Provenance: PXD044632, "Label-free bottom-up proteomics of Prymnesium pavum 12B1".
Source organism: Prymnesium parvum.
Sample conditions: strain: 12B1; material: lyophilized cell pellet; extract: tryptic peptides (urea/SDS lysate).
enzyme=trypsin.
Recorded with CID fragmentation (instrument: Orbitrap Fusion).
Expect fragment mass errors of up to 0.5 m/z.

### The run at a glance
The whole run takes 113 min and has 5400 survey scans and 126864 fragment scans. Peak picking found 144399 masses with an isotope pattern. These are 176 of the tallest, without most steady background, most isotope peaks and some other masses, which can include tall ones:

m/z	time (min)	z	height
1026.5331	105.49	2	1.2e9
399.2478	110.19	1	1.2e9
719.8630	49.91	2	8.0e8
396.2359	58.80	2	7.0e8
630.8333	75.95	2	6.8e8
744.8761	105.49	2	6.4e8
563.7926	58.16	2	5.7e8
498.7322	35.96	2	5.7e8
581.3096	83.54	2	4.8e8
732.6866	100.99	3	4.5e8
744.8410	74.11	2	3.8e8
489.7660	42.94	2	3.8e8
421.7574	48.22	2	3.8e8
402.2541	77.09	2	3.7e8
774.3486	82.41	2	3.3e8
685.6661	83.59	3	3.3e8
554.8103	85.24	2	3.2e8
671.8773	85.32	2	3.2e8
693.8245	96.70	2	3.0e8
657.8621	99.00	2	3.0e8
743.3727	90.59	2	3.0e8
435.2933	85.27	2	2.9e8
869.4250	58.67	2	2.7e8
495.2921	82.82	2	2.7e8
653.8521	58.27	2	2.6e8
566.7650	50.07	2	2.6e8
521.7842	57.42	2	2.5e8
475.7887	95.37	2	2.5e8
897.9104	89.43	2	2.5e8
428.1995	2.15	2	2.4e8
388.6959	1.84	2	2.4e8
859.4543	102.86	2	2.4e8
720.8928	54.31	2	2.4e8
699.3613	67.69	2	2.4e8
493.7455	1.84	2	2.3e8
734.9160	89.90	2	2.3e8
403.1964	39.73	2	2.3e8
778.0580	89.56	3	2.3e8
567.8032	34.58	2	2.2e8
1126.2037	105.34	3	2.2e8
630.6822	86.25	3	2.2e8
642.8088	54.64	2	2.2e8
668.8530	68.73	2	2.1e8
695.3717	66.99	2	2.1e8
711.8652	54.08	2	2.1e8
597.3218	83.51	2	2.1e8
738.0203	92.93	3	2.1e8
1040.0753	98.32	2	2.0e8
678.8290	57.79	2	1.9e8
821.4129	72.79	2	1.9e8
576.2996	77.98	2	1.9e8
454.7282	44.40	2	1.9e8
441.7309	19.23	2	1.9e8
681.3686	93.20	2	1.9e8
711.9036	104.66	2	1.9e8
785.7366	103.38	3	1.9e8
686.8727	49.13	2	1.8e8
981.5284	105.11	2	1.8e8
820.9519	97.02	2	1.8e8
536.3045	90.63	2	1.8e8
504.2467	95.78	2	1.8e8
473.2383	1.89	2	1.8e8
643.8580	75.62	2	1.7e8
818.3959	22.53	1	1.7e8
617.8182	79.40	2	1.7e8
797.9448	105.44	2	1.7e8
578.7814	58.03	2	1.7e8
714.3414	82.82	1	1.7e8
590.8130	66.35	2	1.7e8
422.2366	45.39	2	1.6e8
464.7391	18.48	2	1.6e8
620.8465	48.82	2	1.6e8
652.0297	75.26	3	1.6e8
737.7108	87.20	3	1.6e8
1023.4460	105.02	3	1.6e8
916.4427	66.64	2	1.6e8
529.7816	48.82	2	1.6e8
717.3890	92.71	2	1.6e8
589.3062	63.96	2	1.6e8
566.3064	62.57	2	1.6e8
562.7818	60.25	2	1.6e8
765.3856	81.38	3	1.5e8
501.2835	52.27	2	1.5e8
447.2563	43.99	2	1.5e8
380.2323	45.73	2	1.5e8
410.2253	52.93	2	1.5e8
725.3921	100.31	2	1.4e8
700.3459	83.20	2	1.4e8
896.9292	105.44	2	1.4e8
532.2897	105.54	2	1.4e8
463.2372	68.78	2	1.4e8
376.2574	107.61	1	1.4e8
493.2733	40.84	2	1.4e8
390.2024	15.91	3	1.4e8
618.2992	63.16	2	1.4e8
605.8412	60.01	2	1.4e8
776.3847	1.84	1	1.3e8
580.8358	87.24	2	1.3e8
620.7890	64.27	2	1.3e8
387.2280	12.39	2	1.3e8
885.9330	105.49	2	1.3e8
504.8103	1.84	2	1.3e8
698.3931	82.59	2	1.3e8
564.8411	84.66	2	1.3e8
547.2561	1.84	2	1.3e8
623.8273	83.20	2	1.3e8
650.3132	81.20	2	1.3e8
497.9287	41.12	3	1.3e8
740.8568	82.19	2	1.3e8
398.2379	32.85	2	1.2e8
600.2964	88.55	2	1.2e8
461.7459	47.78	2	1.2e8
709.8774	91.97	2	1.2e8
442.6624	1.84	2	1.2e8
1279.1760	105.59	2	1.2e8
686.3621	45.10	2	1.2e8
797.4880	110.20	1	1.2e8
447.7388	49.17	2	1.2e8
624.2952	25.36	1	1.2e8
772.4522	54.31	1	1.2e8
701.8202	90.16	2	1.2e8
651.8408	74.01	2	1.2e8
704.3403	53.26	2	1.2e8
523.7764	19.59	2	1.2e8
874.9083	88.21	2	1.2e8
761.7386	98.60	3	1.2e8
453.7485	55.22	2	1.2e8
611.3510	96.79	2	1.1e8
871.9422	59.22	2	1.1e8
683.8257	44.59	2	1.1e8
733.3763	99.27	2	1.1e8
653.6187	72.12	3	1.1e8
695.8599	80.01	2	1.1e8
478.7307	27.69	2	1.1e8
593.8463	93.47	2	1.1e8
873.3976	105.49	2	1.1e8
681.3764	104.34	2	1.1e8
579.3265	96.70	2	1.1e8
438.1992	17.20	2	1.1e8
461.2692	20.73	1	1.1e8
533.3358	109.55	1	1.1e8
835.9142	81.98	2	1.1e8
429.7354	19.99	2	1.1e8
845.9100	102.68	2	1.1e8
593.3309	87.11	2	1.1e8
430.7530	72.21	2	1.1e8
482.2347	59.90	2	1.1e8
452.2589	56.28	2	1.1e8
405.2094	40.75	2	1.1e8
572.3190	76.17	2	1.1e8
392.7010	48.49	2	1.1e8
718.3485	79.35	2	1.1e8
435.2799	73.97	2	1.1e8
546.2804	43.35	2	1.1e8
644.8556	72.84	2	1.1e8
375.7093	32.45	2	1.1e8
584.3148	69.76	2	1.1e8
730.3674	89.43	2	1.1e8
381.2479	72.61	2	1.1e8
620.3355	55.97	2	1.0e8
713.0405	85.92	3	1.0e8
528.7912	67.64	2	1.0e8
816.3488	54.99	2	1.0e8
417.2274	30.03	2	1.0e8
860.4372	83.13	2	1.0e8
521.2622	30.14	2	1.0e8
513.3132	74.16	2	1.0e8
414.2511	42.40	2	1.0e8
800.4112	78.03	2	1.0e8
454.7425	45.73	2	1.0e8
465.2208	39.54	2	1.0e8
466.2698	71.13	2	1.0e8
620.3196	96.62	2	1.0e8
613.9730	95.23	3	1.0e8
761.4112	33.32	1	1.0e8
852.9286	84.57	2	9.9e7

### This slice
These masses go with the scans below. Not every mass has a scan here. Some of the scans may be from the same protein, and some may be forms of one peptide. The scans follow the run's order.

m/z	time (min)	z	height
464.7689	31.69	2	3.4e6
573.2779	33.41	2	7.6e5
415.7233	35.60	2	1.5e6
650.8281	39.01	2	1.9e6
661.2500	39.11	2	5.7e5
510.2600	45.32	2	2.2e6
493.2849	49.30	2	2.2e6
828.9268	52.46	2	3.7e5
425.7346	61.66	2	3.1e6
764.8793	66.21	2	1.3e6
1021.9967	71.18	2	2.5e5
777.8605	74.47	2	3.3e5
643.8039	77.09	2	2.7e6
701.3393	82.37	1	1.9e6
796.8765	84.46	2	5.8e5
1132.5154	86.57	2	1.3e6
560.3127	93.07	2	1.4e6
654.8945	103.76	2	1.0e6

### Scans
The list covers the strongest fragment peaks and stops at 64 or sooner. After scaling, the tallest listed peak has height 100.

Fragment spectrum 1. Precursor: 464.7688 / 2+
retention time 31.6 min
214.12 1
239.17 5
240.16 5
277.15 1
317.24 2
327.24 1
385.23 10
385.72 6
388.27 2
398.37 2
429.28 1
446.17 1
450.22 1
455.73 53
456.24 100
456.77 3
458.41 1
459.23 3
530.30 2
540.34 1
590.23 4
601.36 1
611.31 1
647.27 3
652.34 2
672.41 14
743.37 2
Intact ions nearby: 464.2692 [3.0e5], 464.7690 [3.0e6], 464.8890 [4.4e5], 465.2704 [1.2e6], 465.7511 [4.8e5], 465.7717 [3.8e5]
Ions assigned:
* 317.24 = y3 +AAR
* 388.27 = y4 +A
* 459.23 = y5 +A
* 672.41 = y8 +AAA
* 239.17 = b3-NH3
* 455.73 = precursor-H2O 2+
* 456.24 = precursor-NH3 2+
Assignment: LAAAAAAAAAR at M+1
Confidence: possible, 40%
Competing matches: IAAAAAAAAAR at M+1 [possible, 40%]; AALAAAAAAAR at M+1 [unlikely, 5%]

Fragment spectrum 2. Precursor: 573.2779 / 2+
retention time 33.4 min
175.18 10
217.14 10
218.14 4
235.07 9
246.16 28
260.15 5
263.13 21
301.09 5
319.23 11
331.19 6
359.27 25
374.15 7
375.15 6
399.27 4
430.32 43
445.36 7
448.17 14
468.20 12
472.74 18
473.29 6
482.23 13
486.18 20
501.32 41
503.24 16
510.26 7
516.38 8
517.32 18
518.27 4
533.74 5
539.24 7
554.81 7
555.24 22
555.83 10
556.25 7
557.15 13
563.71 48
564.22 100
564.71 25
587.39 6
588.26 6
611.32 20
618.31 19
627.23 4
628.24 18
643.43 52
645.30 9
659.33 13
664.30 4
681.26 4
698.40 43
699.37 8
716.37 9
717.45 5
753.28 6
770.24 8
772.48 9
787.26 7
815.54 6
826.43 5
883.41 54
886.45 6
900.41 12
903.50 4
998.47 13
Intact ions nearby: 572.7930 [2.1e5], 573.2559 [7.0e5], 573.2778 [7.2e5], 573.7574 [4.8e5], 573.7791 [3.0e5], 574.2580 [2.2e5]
Ions assigned:
* 175.18 = y1 +R
* 246.16 = y2 +A
* 359.27 = y3 +I
* 430.32 = y4 +A
* 501.32 = y5 +A
* 643.43 = y7 +AA
* 772.48 = y8 +E
* 886.45 = y9 +N
* 260.15 = b3 +SGD
* 374.15 = b4 +N
* 503.24 = b5 +E
* 645.30 = b7 +AA
* 716.37 = b8 +A
* 787.26 = b9 +A
* 900.41 = b10 +I
* 486.18 = b5-NH3
* 557.15 = b6-NH3
* 627.23 = b7-H2O
* 628.24 = b7-NH3
* 770.24 = b9-NH3
* 883.41 = b10-NH3
* 564.22 = precursor-H2O 2+
Assignment: SGDNEAAAAIAR
Confidence: confident, 99%
Competing matches: none found

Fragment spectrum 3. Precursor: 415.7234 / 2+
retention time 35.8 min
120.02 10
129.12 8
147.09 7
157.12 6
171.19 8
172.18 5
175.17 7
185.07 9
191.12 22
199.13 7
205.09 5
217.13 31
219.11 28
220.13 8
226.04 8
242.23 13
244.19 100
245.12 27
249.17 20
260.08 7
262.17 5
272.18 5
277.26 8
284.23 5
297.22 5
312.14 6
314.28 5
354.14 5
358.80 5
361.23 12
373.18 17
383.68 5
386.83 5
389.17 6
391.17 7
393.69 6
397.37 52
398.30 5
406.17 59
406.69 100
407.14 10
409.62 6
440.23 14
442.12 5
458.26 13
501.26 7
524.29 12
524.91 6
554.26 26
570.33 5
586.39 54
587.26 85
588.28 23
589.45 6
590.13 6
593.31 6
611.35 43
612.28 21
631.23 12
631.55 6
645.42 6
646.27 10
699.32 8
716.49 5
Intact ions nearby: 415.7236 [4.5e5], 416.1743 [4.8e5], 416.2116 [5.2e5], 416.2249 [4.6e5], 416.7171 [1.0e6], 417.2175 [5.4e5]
Ions assigned:
* 147.09 = y1 +K
* 244.19 = y2 +P
* 458.26 = y4 +VD
* 586.39 = y5 +Q
* 699.32 = y6 +L
* 245.12 = b2 +ML
* 373.18 = b3 +Q
* 587.26 = b5 +VD
* 129.12 = y1-H2O
* 440.23 = y4-H2O
* 570.33 = b5-NH3
* 217.13 = a2
* 406.69 = precursor-H2O 2+
* 588.28 = b5 13C
Assignment: MLQVDPK
Confidence: confident, 99%
Competing matches: none found

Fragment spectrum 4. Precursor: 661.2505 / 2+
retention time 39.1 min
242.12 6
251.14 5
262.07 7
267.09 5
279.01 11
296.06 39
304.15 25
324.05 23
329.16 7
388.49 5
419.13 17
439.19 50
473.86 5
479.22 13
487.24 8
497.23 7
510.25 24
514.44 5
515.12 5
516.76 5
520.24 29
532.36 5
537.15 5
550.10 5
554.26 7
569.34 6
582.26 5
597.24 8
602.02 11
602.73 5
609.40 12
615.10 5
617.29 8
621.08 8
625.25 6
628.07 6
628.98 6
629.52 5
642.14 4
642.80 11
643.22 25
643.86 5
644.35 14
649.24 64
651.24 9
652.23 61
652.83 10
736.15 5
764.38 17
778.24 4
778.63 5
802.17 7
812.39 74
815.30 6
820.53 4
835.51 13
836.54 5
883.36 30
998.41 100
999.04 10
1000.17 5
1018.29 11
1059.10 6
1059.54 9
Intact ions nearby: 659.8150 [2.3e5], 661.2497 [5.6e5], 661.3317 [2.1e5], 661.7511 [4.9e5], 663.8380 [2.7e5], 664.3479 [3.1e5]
Ions assigned:
* 304.15 = y2 +ER
* 419.13 = y3 +D
* 520.24 = y4 +T
* 649.24 = y5 +E
* 812.39 = y6 +Y
* 883.36 = y7 +A
* 998.41 = y8 +D
* 324.05 = b2 +C(+57.02)Y
* 439.19 = b3 +D
* 510.25 = b4 +A
* 802.17 = b6 +YE
* 1018.29 = b8 +TD
* 296.06 = a2
* 652.23 = precursor-H2O 2+
Assignment: C(+57.02)YDAYETDER
Confidence: confident, 99%
Competing matches: none found

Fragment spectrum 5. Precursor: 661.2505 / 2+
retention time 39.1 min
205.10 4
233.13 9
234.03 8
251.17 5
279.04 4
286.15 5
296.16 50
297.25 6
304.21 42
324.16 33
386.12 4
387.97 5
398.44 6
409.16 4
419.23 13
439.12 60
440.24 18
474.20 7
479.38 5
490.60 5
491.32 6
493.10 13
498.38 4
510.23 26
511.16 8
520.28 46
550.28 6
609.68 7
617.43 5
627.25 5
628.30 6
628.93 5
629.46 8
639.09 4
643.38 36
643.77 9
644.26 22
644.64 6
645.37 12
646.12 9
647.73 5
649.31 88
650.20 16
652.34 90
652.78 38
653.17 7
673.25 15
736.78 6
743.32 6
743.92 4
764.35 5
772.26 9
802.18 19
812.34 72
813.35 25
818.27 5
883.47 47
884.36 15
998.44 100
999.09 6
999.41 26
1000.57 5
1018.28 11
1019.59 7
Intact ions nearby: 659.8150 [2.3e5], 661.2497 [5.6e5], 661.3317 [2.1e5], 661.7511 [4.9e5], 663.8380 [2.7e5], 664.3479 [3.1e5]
Same precursor as scan 4 and at about the same time. Shared peaks include that scan's b8, y2, y3, y4, y5, y6, y7 and y8.
Ions assigned:
* 304.21 = y2 +ER
* 419.23 = y3 +D
* 520.28 = y4 +T
* 649.31 = y5 +E
* 812.34 = y6 +Y
* 883.47 = y7 +A
* 998.44 = y8 +D
* 324.16 = b2 +C(+57.02)Y
* 439.12 = b3 +D
* 510.23 = b4 +A
* 673.25 = b5 +Y
* 802.18 = b6 +E
* 1018.28 = b8 +TD
* 286.15 = y2-H2O
* 296.16 = a2
* 652.34 = precursor-H2O 2+
* 440.24 = b3 13C
* 511.16 = b4 13C
* 650.20 = y5 13C
* 813.35 = y6 13C
* 884.36 = y7 13C
Assignment: C(+57.02)YDAYETDER
Confidence: confident, 99%
Competing matches: none found

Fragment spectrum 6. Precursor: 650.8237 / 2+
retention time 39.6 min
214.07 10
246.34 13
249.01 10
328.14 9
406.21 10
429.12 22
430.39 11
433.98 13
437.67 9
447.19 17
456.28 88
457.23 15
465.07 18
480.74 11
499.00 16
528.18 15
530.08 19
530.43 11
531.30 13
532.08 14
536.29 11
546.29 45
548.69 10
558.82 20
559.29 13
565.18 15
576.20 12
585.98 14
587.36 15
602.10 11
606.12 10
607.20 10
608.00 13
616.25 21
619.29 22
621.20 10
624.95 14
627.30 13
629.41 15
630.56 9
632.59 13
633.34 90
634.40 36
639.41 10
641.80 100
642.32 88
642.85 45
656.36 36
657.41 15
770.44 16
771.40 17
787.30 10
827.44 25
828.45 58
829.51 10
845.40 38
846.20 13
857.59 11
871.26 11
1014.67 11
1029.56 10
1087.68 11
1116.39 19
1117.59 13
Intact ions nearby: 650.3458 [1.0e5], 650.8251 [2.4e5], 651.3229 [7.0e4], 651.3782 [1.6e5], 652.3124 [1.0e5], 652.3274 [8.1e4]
Ions assigned:
* 559.29 = y5
* 656.36 = y6 +P
* 771.40 = y7 +D
* 828.45 = y8 +G
* 1029.56 = y11 +GGS
* 1116.39 = y12 +S
* 558.82 = y12 2+
* 530.08 = b7
* 627.30 = b8-H2O
* 641.80 = precursor-H2O 2+
* 657.41 = y6 13C
* 829.51 = y8 13C
Assignment: IASGGSGDPAEIAR
Confidence: confident, 99%
Competing matches: none found

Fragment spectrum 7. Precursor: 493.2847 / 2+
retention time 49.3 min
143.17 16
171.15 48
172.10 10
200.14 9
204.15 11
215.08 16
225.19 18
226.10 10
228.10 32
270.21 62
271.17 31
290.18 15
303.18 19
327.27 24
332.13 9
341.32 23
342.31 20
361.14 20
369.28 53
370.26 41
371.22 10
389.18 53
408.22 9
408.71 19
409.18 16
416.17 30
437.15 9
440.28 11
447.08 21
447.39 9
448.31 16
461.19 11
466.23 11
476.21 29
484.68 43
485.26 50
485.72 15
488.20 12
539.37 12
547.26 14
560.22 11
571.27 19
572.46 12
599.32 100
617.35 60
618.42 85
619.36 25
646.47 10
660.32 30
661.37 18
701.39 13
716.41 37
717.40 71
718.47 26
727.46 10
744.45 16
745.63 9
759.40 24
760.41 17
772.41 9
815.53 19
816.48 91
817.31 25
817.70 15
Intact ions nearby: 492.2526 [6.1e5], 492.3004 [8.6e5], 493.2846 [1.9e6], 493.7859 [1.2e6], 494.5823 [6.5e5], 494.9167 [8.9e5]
Ions assigned:
* 204.15 = y2 +GK
* 332.13 = y4 +GA
* 447.39 = y5 +D
* 560.22 = y6 +L
* 617.35 = y7 +G
* 716.41 = y8 +V
* 815.53 = y9 +V
* 171.15 = b2 +AV
* 270.21 = b3 +V
* 369.28 = b4 +V
* 539.37 = b6 +GL
* 143.17 = a2
* 341.32 = a4
* 408.22 = y9 2+ or b5-H2O
* 484.68 = precursor-H2O 2+
* 485.26 = precursor-NH3 2+
Assignment: AVVVGLDGAGK
Confidence: confident, 99%
Competing matches: none found

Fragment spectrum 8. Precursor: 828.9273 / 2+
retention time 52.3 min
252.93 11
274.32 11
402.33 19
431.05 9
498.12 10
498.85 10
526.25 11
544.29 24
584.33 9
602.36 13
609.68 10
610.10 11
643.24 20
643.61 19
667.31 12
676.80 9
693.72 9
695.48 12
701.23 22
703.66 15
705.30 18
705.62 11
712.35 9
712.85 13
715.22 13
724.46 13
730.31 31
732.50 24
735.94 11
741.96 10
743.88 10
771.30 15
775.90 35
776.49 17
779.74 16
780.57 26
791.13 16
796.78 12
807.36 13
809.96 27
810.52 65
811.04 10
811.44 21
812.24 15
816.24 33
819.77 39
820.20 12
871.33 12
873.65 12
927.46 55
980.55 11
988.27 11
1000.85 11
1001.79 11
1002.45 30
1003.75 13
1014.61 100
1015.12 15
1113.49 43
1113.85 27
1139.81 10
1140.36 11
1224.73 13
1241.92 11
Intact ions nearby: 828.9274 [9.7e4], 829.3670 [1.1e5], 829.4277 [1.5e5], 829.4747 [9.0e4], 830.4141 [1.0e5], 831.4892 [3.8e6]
Ions assigned:
* 402.33 = y3 +VRK
* 602.36 = y5 +AE
* 927.46 = y8 +PEV
* 1014.61 = y9 +S
* 1113.49 = y10 +V
* 544.29 = b5
* 643.24 = b6 +V
* 730.31 = b7 +S
* 584.33 = y5-H2O
* 526.25 = b5-H2O
* 712.35 = b7-H2O
* 819.77 = precursor-H2O 2+
Assignment: (+42.01)-SSAQQVSPEVAEVRK
Confidence: confident, 99%
Competing matches: none found

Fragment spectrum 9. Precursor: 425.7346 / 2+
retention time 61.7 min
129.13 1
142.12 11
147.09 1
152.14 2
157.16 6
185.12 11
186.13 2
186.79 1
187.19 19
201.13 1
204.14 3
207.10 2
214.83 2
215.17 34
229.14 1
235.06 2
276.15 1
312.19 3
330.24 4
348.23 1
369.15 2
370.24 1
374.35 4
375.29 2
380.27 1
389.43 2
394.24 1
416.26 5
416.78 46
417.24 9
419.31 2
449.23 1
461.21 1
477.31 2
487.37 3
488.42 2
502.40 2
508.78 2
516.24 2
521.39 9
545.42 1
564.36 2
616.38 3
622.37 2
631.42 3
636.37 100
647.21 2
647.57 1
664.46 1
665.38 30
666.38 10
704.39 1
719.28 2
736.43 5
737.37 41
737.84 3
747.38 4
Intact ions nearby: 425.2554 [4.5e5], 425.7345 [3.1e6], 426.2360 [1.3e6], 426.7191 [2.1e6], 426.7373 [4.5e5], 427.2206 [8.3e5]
Ions assigned:
* 204.14 = y2 +GK
* 374.35 = y4 +GL
* 521.39 = y5 +F
* 636.37 = y6 +D
* 737.37 = y7 +T
* 215.17 = b2 +IT
* 330.24 = b3 +D
* 312.19 = b3-H2O
* 187.19 = a2 or y2-NH3
* 416.78 = precursor-H2O 2+
Assignment: ITDFGLGK
Confidence: confident, 99%
Competing matches: none found

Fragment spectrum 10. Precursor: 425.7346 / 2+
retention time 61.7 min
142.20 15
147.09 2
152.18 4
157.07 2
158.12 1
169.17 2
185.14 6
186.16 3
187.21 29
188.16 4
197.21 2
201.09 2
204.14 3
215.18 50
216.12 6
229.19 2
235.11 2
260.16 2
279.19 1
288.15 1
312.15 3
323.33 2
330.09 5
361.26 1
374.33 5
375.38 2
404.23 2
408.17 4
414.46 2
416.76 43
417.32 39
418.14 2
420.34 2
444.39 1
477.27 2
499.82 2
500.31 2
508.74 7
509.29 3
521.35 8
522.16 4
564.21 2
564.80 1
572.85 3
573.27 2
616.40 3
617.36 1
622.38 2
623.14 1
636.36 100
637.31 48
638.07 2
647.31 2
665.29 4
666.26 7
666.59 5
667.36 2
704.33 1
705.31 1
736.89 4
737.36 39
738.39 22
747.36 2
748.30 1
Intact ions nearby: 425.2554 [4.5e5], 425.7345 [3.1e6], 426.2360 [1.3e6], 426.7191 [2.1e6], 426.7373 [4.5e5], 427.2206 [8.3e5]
Same precursor as scan 9 and at about the same time. Recurring here: that scan's b2, b3, y2, y4, y5, y6 and y7.
Ions assigned:
* 204.14 = y2 +GK
* 374.33 = y4 +GL
* 521.35 = y5 +F
* 636.36 = y6 +D
* 737.36 = y7 +T
* 215.18 = b2 +IT
* 330.09 = b3 +D
* 477.27 = b4 +F
* 647.31 = b6 +GL
* 312.15 = b3-H2O
* 187.21 = a2
* 416.76 = precursor-H2O 2+
* 375.38 = y4 13C
* 637.31 = y6 13C
* 738.39 = y7 13C
Assignment: ITDFGLGK
Confidence: confident, 99%
Competing matches: none found

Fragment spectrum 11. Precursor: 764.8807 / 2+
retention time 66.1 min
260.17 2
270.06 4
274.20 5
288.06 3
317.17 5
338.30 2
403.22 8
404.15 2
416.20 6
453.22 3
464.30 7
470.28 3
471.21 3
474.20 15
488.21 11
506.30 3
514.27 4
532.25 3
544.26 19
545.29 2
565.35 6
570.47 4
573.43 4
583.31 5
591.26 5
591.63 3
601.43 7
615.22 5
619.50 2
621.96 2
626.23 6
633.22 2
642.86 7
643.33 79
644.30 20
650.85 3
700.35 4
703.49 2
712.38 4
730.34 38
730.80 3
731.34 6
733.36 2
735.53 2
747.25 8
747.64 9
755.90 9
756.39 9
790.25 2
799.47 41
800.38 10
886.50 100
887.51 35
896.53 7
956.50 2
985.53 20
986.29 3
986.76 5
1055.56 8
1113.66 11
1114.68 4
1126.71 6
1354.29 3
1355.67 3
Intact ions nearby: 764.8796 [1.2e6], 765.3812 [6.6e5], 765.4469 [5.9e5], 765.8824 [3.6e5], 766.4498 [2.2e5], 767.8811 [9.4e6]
Relative to scan 8, this peptide measures about 128.09 Da lighter. The peaks in common include scan 8's b5, b6 and b7. Shifted by that mass: that scan's y3 to 274.20 (y2 here), y5 to 474.20 (y4 here), y8 to 799.47 (y7 here), y9 to 886.50 (y8 here), y10 to 985.53 (y9 here).
Ions assigned:
* 274.20 = y2 +VR
* 403.22 = y3 +E
* 474.20 = y4 +A
* 573.43 = y5 +V
* 799.47 = y7 +PE
* 886.50 = y8 +S
* 985.53 = y9 +V
* 1113.66 = y10 +Q
* 700.35 = y13 2+ +SAQ
* 288.06 = b3 +(+42.01)-SSA
* 416.20 = b4 +Q
* 544.26 = b5 +Q
* 643.33 = b6 +V
* 730.34 = b7 +S
* 956.50 = b9 +PE
* 1055.56 = b10 +V
* 270.06 = b3-H2O
* 626.23 = b6-NH3
* 712.38 = b7-H2O
* 260.17 = a3
* 755.90 = precursor-H2O 2+
* 404.15 = y3 13C
* 545.29 = b5 13C
* 644.30 = b6 13C
* 800.38 = y7 13C
* 887.51 = y8 13C
* 1114.68 = y10 13C
Assignment: (+42.01)-SSAQQVSPEVAEVR
Confidence: confident, 99%
Competing matches: none found

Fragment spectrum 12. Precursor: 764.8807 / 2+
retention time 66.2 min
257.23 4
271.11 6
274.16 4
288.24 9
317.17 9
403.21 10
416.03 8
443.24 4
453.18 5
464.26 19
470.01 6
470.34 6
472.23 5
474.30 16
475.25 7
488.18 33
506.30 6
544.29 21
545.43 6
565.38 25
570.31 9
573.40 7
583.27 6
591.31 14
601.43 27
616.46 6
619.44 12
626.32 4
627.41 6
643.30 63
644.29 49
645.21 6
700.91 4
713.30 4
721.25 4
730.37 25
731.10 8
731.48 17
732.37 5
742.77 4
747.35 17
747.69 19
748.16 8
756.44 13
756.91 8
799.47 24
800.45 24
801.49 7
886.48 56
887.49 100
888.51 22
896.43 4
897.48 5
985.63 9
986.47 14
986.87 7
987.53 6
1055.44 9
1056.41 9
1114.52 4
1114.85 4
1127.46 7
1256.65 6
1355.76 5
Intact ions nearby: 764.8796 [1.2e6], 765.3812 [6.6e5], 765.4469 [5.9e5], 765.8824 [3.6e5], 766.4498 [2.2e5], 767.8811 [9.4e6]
The same precursor as scan 11 and at about the same time. Shared peaks include that scan's b10, y2, y3, y4, y5, y7, y8 and y9.
Ions assigned:
* 274.16 = y2 +VR
* 403.21 = y3 +E
* 474.30 = y4 +A
* 573.40 = y5 +V
* 799.47 = y7 +PE
* 886.48 = y8 +S
* 985.63 = y9 +V
* 288.24 = b3 +(+42.01)-SSA
* 544.29 = b5 +QQ
* 643.30 = b6 +V
* 730.37 = b7 +S
* 1055.44 = b10 +PEV
* 257.23 = y2-NH3
* 271.11 = b3-NH3
* 626.32 = b6-NH3
* 713.30 = b7-NH3
* 545.43 = b5 13C
Assignment: (+42.01)-SSAQQVSPEVAEVR
Confidence: confident, 99%
Competing matches: none found

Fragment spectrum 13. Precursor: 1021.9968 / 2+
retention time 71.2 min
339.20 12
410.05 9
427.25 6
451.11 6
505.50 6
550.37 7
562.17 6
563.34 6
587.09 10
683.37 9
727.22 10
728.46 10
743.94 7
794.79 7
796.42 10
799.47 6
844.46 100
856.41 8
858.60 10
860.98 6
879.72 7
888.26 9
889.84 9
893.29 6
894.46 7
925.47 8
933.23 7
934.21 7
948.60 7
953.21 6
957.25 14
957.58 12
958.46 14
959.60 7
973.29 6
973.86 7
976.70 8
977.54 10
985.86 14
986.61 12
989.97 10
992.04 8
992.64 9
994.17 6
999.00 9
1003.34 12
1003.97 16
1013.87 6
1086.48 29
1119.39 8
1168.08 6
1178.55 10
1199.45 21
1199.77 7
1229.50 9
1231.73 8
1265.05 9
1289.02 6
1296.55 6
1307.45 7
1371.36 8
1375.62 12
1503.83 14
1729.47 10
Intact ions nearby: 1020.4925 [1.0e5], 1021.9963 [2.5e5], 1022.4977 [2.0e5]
Ions assigned:
* 844.46 = y7
* 1375.62 = y12
* 1503.83 = y13 +Q
* 427.25 = b4
* 1199.45 = b11
* 1296.55 = b12 +P
* 339.20 = b3-NH3
* 410.05 = b4-NH3
* 727.22 = a7
* 957.25 = b9 or y8
* 1086.48 = y9 or b10
Assignment: LQNALQSDSEIPSEEVQR
Confidence: confident, 99%
Competing matches: none found

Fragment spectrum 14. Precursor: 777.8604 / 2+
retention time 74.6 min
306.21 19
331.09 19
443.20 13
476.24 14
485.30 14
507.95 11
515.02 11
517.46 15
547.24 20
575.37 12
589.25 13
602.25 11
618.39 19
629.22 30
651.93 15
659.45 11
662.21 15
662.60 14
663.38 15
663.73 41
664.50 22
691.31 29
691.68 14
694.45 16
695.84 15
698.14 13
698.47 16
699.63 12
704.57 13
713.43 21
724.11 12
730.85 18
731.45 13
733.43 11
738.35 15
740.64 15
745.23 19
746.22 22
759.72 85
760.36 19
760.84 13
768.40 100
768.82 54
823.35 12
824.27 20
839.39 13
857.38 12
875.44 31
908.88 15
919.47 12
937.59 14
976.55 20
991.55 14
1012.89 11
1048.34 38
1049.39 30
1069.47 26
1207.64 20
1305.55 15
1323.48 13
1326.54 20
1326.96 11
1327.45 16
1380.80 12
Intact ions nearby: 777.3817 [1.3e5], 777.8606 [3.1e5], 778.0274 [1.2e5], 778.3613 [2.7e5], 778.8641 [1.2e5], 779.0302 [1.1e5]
Ions assigned:
* 331.09 = y3 +VGR
* 517.46 = y5 +DA
* 618.39 = y6 +T
* 731.45 = y7 +L
* 875.44 = y9 +GS
* 976.55 = y10 +T
* 1207.64 = y12 +C(+57.02)A
* 824.27 = b8
* 937.59 = b9 +L
* 1323.48 = b13
* 1380.80 = b14 +G
* 662.21 = b6-H2O
* 919.47 = b9-H2O
* 1305.55 = b13-H2O
* 713.43 = y14 2+ or y7-H2O
* 768.40 = precursor-H2O 2+
Assignment: EFAC(+57.02)ATGSLTDAVGR
Confidence: confident, 99%
Competing matches: none found

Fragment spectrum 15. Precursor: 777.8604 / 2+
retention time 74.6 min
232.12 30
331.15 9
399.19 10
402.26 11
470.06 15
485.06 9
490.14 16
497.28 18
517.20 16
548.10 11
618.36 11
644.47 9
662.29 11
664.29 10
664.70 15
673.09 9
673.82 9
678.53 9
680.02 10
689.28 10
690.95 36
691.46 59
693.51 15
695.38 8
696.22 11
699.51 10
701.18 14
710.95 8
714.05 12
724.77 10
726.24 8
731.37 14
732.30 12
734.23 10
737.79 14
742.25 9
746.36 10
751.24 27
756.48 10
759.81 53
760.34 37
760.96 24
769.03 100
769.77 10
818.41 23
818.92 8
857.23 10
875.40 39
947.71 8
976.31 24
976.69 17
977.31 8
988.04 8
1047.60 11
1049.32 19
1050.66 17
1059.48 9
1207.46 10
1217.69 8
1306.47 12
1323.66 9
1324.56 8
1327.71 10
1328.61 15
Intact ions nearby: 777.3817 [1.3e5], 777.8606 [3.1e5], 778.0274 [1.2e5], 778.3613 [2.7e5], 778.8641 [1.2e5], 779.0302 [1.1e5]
Same precursor as scan 14 and at about the same time. Shared peaks include scan 14's b13, y3, y5, y6, y7, y9 and y12.
Ions assigned:
* 232.12 = y2 +GR
* 331.15 = y3 +V
* 402.26 = y4 +A
* 517.20 = y5 +D
* 618.36 = y6 +T
* 731.37 = y7 +L
* 818.41 = y8 +S
* 875.40 = y9 +G
* 1047.60 = y11 +AT
* 1207.46 = y12 +C(+57.02)
* 1323.66 = b13
* 490.14 = b4-H2O
* 662.29 = b6-H2O
* 769.03 = precursor-H2O 2+
* 1324.56 = b13 13C
Assignment: EFAC(+57.02)ATGSLTDAVGR
Confidence: confident, 99%
Competing matches: none found

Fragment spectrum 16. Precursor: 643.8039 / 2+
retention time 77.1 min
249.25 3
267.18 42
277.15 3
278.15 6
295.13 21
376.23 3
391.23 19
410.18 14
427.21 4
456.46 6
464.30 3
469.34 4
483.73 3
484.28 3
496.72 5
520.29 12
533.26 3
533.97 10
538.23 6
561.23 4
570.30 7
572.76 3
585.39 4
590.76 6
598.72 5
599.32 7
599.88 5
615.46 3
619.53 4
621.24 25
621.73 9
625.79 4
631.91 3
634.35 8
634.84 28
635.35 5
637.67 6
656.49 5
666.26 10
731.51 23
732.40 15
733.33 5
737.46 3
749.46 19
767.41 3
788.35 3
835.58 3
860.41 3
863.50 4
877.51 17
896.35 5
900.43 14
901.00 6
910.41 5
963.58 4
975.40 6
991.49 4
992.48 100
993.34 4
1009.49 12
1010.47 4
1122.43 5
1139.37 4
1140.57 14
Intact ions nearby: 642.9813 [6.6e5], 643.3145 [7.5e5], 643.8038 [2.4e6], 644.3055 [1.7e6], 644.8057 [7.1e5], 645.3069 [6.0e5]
Ions assigned:
* 278.15 = y2 +MK
* 391.23 = y3 +L
* 520.29 = y4 +E
* 621.24 = y5 +T
* 749.46 = y6 +Q
* 877.51 = y7 +Q
* 992.48 = y8 +D
* 496.72 = y8 2+
* 570.30 = y9 2+ +F
* 295.13 = b2 +FF
* 410.18 = b3 +D
* 538.23 = b4 +Q
* 666.26 = b5 +Q
* 767.41 = b6 +T
* 896.35 = b7 +E
* 1009.49 = b8 +L
* 1140.57 = b9 +M
* 860.41 = y7-NH3
* 975.40 = y8-NH3
* 277.15 = b2-H2O
* 991.49 = b8-H2O
* 267.18 = a2
* 634.84 = precursor-H2O 2+
* 993.34 = y8 13C
* 1010.47 = b8 13C
Assignment: FFDQQTELMK
Confidence: confident, 99%
Competing matches: none found

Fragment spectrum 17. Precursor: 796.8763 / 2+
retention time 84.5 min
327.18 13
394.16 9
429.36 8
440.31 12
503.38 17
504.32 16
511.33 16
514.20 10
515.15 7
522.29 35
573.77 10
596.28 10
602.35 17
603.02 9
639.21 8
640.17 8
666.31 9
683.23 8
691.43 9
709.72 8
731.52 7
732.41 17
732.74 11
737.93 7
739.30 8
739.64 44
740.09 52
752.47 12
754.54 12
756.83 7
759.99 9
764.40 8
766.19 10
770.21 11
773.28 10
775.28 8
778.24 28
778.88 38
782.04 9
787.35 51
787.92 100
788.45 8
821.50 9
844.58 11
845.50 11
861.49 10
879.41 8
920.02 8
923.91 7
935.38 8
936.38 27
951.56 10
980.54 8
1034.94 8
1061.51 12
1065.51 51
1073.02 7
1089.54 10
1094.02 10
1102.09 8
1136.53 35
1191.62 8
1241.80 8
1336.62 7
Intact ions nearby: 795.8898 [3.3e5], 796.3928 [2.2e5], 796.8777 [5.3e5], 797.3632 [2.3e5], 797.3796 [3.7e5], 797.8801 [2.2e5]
Ions assigned:
* 522.29 = y4
* 821.50 = y7 +DAI
* 936.38 = y8 +D
* 1065.51 = y9 +E
* 1136.53 = y10 +A
* 1336.62 = y12 +SL
* 327.18 = b3-NH3
* 440.31 = b4-NH3
* 511.33 = b5-NH3
* 639.21 = b6-H2O
* 640.17 = b6-NH3
* 429.36 = a4
* 787.92 = precursor-H2O 2+
Assignment: QQSLAEDDAIEAFR
Confidence: confident, 99%
Competing matches: none found

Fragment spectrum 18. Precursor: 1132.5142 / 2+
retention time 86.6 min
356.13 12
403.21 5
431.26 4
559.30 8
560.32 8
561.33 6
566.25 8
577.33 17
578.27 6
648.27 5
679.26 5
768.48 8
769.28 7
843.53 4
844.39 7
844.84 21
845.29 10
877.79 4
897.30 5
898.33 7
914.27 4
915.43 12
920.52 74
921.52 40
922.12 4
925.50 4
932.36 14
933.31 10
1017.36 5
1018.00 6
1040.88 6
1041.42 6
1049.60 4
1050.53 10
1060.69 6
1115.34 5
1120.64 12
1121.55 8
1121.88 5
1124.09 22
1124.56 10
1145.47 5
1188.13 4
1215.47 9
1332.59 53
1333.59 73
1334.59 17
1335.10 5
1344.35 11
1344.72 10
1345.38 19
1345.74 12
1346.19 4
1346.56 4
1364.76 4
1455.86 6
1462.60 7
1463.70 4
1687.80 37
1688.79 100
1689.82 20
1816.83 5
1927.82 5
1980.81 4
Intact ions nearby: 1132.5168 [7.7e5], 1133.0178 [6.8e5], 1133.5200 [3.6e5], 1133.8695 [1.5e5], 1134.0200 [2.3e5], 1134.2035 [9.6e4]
Ions assigned:
* 566.25 = y4
* 679.26 = y5 +I
* 920.52 = y8 +PGS
* 1049.60 = y9 +E
* 1120.64 = y10 +A
* 1332.59 = y12 +PD
* 1687.80 = y15 +PEE
* 844.84 = y15 2+
* 1816.83 = y16 +E
* 577.33 = b5
* 932.36 = b8 +PEE
* 1215.47 = b11 +PDA
* 1344.35 = b12 +E
* 431.26 = b4-NH3
* 559.30 = b5-H2O
* 560.32 = b5-NH3
* 914.27 = b8-H2O
* 915.43 = b8-NH3
* 578.27 = b5 13C
* 921.52 = y8 13C
* 933.31 = b8 13C
* 1121.55 = y10 13C
Assignment: QGVYEPEEPDAEPGSIDIYR
Confidence: probable, 90%
Competing matches: none found

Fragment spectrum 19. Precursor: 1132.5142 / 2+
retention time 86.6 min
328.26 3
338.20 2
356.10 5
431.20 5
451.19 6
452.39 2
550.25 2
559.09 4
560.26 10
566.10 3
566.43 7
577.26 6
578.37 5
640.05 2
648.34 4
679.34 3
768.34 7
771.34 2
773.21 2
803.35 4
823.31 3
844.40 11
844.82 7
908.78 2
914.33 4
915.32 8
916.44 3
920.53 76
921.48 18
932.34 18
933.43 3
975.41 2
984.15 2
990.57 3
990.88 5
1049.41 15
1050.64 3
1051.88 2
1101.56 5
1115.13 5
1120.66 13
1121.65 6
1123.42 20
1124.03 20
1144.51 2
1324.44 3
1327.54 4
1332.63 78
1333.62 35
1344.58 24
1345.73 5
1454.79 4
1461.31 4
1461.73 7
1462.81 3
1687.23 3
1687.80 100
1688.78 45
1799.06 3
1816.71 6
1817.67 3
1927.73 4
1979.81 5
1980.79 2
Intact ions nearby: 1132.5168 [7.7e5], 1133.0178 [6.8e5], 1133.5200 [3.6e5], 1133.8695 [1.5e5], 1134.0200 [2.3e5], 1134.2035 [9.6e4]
The same precursor as scan 18 and at about the same time. The peaks in common include that scan's y5, y8, y9, y10, y12, y15, y15 2+ and y16.
Ions assigned:
* 338.20 = y2 +YR
* 451.19 = y3 +I
* 566.43 = y4 +D
* 679.34 = y5 +I
* 823.31 = y7 +GS
* 920.53 = y8 +P
* 1049.41 = y9 +E
* 1120.66 = y10 +A
* 1332.63 = y12 +PD
* 1461.73 = y13 +E
* 1687.80 = y15 +PE
* 844.40 = y15 2+
* 1816.71 = y16 +E
* 1979.81 = y17 +Y
* 990.57 = y17 2+
* 577.26 = b5
* 803.35 = b7 +PE
* 932.34 = b8 +E
* 1144.51 = b10 +PD
* 1344.58 = b12 +AE
* 431.20 = b4-NH3
* 560.26 = b5-NH3
* 914.33 = b8-H2O
* 915.32 = b8-NH3
* 1327.54 = b12-NH3
* 1123.42 = precursor-H2O 2+
* 452.39 = y3 13C
* 916.44 = b8-NH3 13C
* 921.48 = y8 13C
* 933.43 = b8 13C
* 1121.65 = y10 13C
* 1333.62 = y12 13C
* 1345.73 = b12 13C
* 1462.81 = y13 13C
* 1688.78 = y15 13C
* 1817.67 = y16 13C
* 1980.79 = y17 13C
Assignment: QGVYEPEEPDAEPGSIDIYR
Confidence: confident, 99%
Competing matches: none found

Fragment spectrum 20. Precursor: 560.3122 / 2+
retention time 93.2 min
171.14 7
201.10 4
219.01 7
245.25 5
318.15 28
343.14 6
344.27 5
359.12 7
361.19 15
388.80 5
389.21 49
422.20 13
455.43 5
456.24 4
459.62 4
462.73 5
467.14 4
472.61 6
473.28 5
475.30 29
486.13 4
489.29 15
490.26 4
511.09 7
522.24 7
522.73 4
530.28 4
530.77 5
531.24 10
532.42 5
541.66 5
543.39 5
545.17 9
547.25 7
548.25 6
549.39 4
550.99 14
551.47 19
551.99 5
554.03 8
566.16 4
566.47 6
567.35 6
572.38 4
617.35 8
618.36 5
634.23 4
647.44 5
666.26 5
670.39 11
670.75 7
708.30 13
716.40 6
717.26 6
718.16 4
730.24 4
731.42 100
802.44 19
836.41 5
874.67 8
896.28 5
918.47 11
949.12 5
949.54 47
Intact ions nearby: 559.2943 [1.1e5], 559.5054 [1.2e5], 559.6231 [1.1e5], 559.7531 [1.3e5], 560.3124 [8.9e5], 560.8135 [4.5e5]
Ions assigned:
* 422.20 = y4
* 731.42 = y7 +PLV
* 802.44 = y8 +A
* 949.54 = y9 +F
* 475.30 = y9 2+
* 171.14 = b2 +GI
* 318.15 = b3 +F
* 389.21 = b4 +A
* 617.35 = y6-NH3
* 361.19 = a4
* 670.39 = a7
* 551.47 = precursor-H2O 2+
Assignment: GIFAPLVMGSK
Confidence: confident, 99%
Competing matches: none found

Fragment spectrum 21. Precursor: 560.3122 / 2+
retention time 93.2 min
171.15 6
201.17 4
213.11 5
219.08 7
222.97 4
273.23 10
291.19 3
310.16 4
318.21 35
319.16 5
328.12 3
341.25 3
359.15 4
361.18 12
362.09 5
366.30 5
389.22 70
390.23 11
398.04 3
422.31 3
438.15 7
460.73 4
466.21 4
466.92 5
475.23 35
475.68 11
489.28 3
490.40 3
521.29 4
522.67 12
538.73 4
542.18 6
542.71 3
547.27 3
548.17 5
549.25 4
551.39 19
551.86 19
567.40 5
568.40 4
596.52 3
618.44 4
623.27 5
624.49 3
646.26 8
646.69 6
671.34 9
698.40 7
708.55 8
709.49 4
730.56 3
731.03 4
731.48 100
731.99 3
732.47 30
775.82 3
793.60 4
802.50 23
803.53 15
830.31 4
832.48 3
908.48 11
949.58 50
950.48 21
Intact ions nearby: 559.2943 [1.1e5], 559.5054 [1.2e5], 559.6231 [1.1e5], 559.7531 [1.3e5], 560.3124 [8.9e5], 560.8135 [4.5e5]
The same precursor as scan 20 and at about the same time. The peaks in common include that scan's b2, b3, b4, y4, y7, y8, y9 and y9 2+.
Ions assigned:
* 291.19 = y3 +GSK
* 422.31 = y4 +M
* 521.29 = y5 +V
* 731.48 = y7 +PL
* 802.50 = y8 +A
* 949.58 = y9 +F
* 475.23 = y9 2+
* 171.15 = b2 +GI
* 318.21 = b3 +F
* 389.22 = b4 +A
* 698.40 = b7 +PLV
* 273.23 = y3-H2O
* 361.18 = a4
* 551.39 = precursor-H2O 2+
* 390.23 = b4 13C
* 803.53 = y8 13C
* 950.48 = y9 13C
Assignment: GIFAPLVMGSK
Confidence: confident, 99%
Competing matches: none found

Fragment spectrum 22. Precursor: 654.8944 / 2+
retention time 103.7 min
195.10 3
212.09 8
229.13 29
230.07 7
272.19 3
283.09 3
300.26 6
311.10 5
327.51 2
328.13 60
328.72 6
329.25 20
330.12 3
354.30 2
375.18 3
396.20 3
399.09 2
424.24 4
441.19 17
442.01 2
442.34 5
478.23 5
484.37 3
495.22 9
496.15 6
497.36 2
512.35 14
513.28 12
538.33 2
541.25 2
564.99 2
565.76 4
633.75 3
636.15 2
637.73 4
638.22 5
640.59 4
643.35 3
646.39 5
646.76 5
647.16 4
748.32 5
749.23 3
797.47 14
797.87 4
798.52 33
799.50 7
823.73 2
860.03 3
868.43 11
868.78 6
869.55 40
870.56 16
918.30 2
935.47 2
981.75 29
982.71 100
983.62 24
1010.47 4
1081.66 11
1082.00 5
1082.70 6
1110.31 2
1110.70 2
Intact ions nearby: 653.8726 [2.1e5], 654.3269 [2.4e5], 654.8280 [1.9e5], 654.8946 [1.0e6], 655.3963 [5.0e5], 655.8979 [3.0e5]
Ions assigned:
* 375.18 = y3 +LDK
* 797.47 = y7
* 868.43 = y8 +A
* 981.75 = y9 +L
* 229.13 = b2 +NN
* 328.13 = b3 +V
* 441.19 = b4 +L
* 512.35 = b5 +A
* 212.09 = b2-NH3
* 311.10 = b3-NH3
* 424.24 = b4-NH3
* 495.22 = b5-NH3
* 300.26 = a3
* 484.37 = a5
* 442.01 = b4 13C
Assignment: NNVLAPVLLLDK
Confidence: probable, 90%
Competing matches: none found

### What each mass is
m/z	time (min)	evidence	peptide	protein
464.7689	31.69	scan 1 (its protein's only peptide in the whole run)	LAAAAAAAAAR at M+1 (I or L uncertain)	Protein-tyrosine sulfotransferase (A0AB34ID39) (rests on one peptide)
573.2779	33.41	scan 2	SGDNEAAAAIAR	Calmodulin (A0AB34JHB1)
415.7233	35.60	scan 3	MLQVDPK	Protein kinase domain-containing protein (A0AB34JT94)
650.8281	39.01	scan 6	IASGGSGDPAEIAR	SecA DEAD-like N-terminal domain-containing protein (A0AB34KCA6)
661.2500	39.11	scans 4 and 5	C(+57.02)YDAYETDER	Protein kinase domain-containing protein (A0AB34JT94)
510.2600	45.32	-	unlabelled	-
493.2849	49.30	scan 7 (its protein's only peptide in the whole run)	AVVVGLDGAGK	ADP-ribosylation factor-like protein 6 (A0AB34J907) (rests on one peptide)
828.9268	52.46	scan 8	(+42.01)-SSAQQVSPEVAEVRK	Protein kinase domain-containing protein (A0AB34JT94)
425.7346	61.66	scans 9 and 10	ITDFGLGK	Protein kinase domain-containing protein (A0AB34JT94)
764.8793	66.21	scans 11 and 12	(+42.01)-SSAQQVSPEVAEVR	Protein kinase domain-containing protein (A0AB34JT94)
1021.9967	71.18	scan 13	LQNALQSDSEIPSEEVQR	SecA DEAD-like N-terminal domain-containing protein (A0AB34KCA6)
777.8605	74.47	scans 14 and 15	EFAC(+57.02)ATGSLTDAVGR	Calmodulin (A0AB34JHB1)
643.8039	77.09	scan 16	FFDQQTELMK	Protein kinase domain-containing protein (A0AB34JT94)
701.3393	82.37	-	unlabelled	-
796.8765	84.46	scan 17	QQSLAEDDAIEAFR	Calmodulin (A0AB34JHB1)
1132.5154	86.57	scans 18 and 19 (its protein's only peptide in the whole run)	QGVYEPEEPDAEPGSIDIYR	Mitochondrial fission process protein 1 (A0AB34IUG9) (rests on one peptide)
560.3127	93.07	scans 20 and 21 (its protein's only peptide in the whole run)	GIFAPLVMGSK	EF-hand domain-containing protein (A0AB34J2M8) (rests on one peptide)
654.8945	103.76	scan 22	NNVLAPVLLLDK	AP complex subunit sigma (A0AB34J7R1)

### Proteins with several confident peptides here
- Scans 2, 14, 15 and 17: 3 peptides of Calmodulin (AB1Y20_020913, A0AB34JHB1). These scans cover residues 35-48, 746-757 and 1120-1134 of its 1164 residues.
- Scans 3, 4, 5, 8, 9, 10, 11, 12 and 16: 6 peptides of Protein kinase domain-containing protein (AB1Y20_019018, A0AB34JT94). These scans cover residues 2-16, 80-89, 159-176 and 256-262 of its 322 residues.
- Scans 6 and 13: 2 peptides of SecA DEAD-like N-terminal domain-containing protein (AB1Y20_001002, A0AB34KCA6). These scans cover residues 1379-1392 and 1967-1984 of its 2197 residues.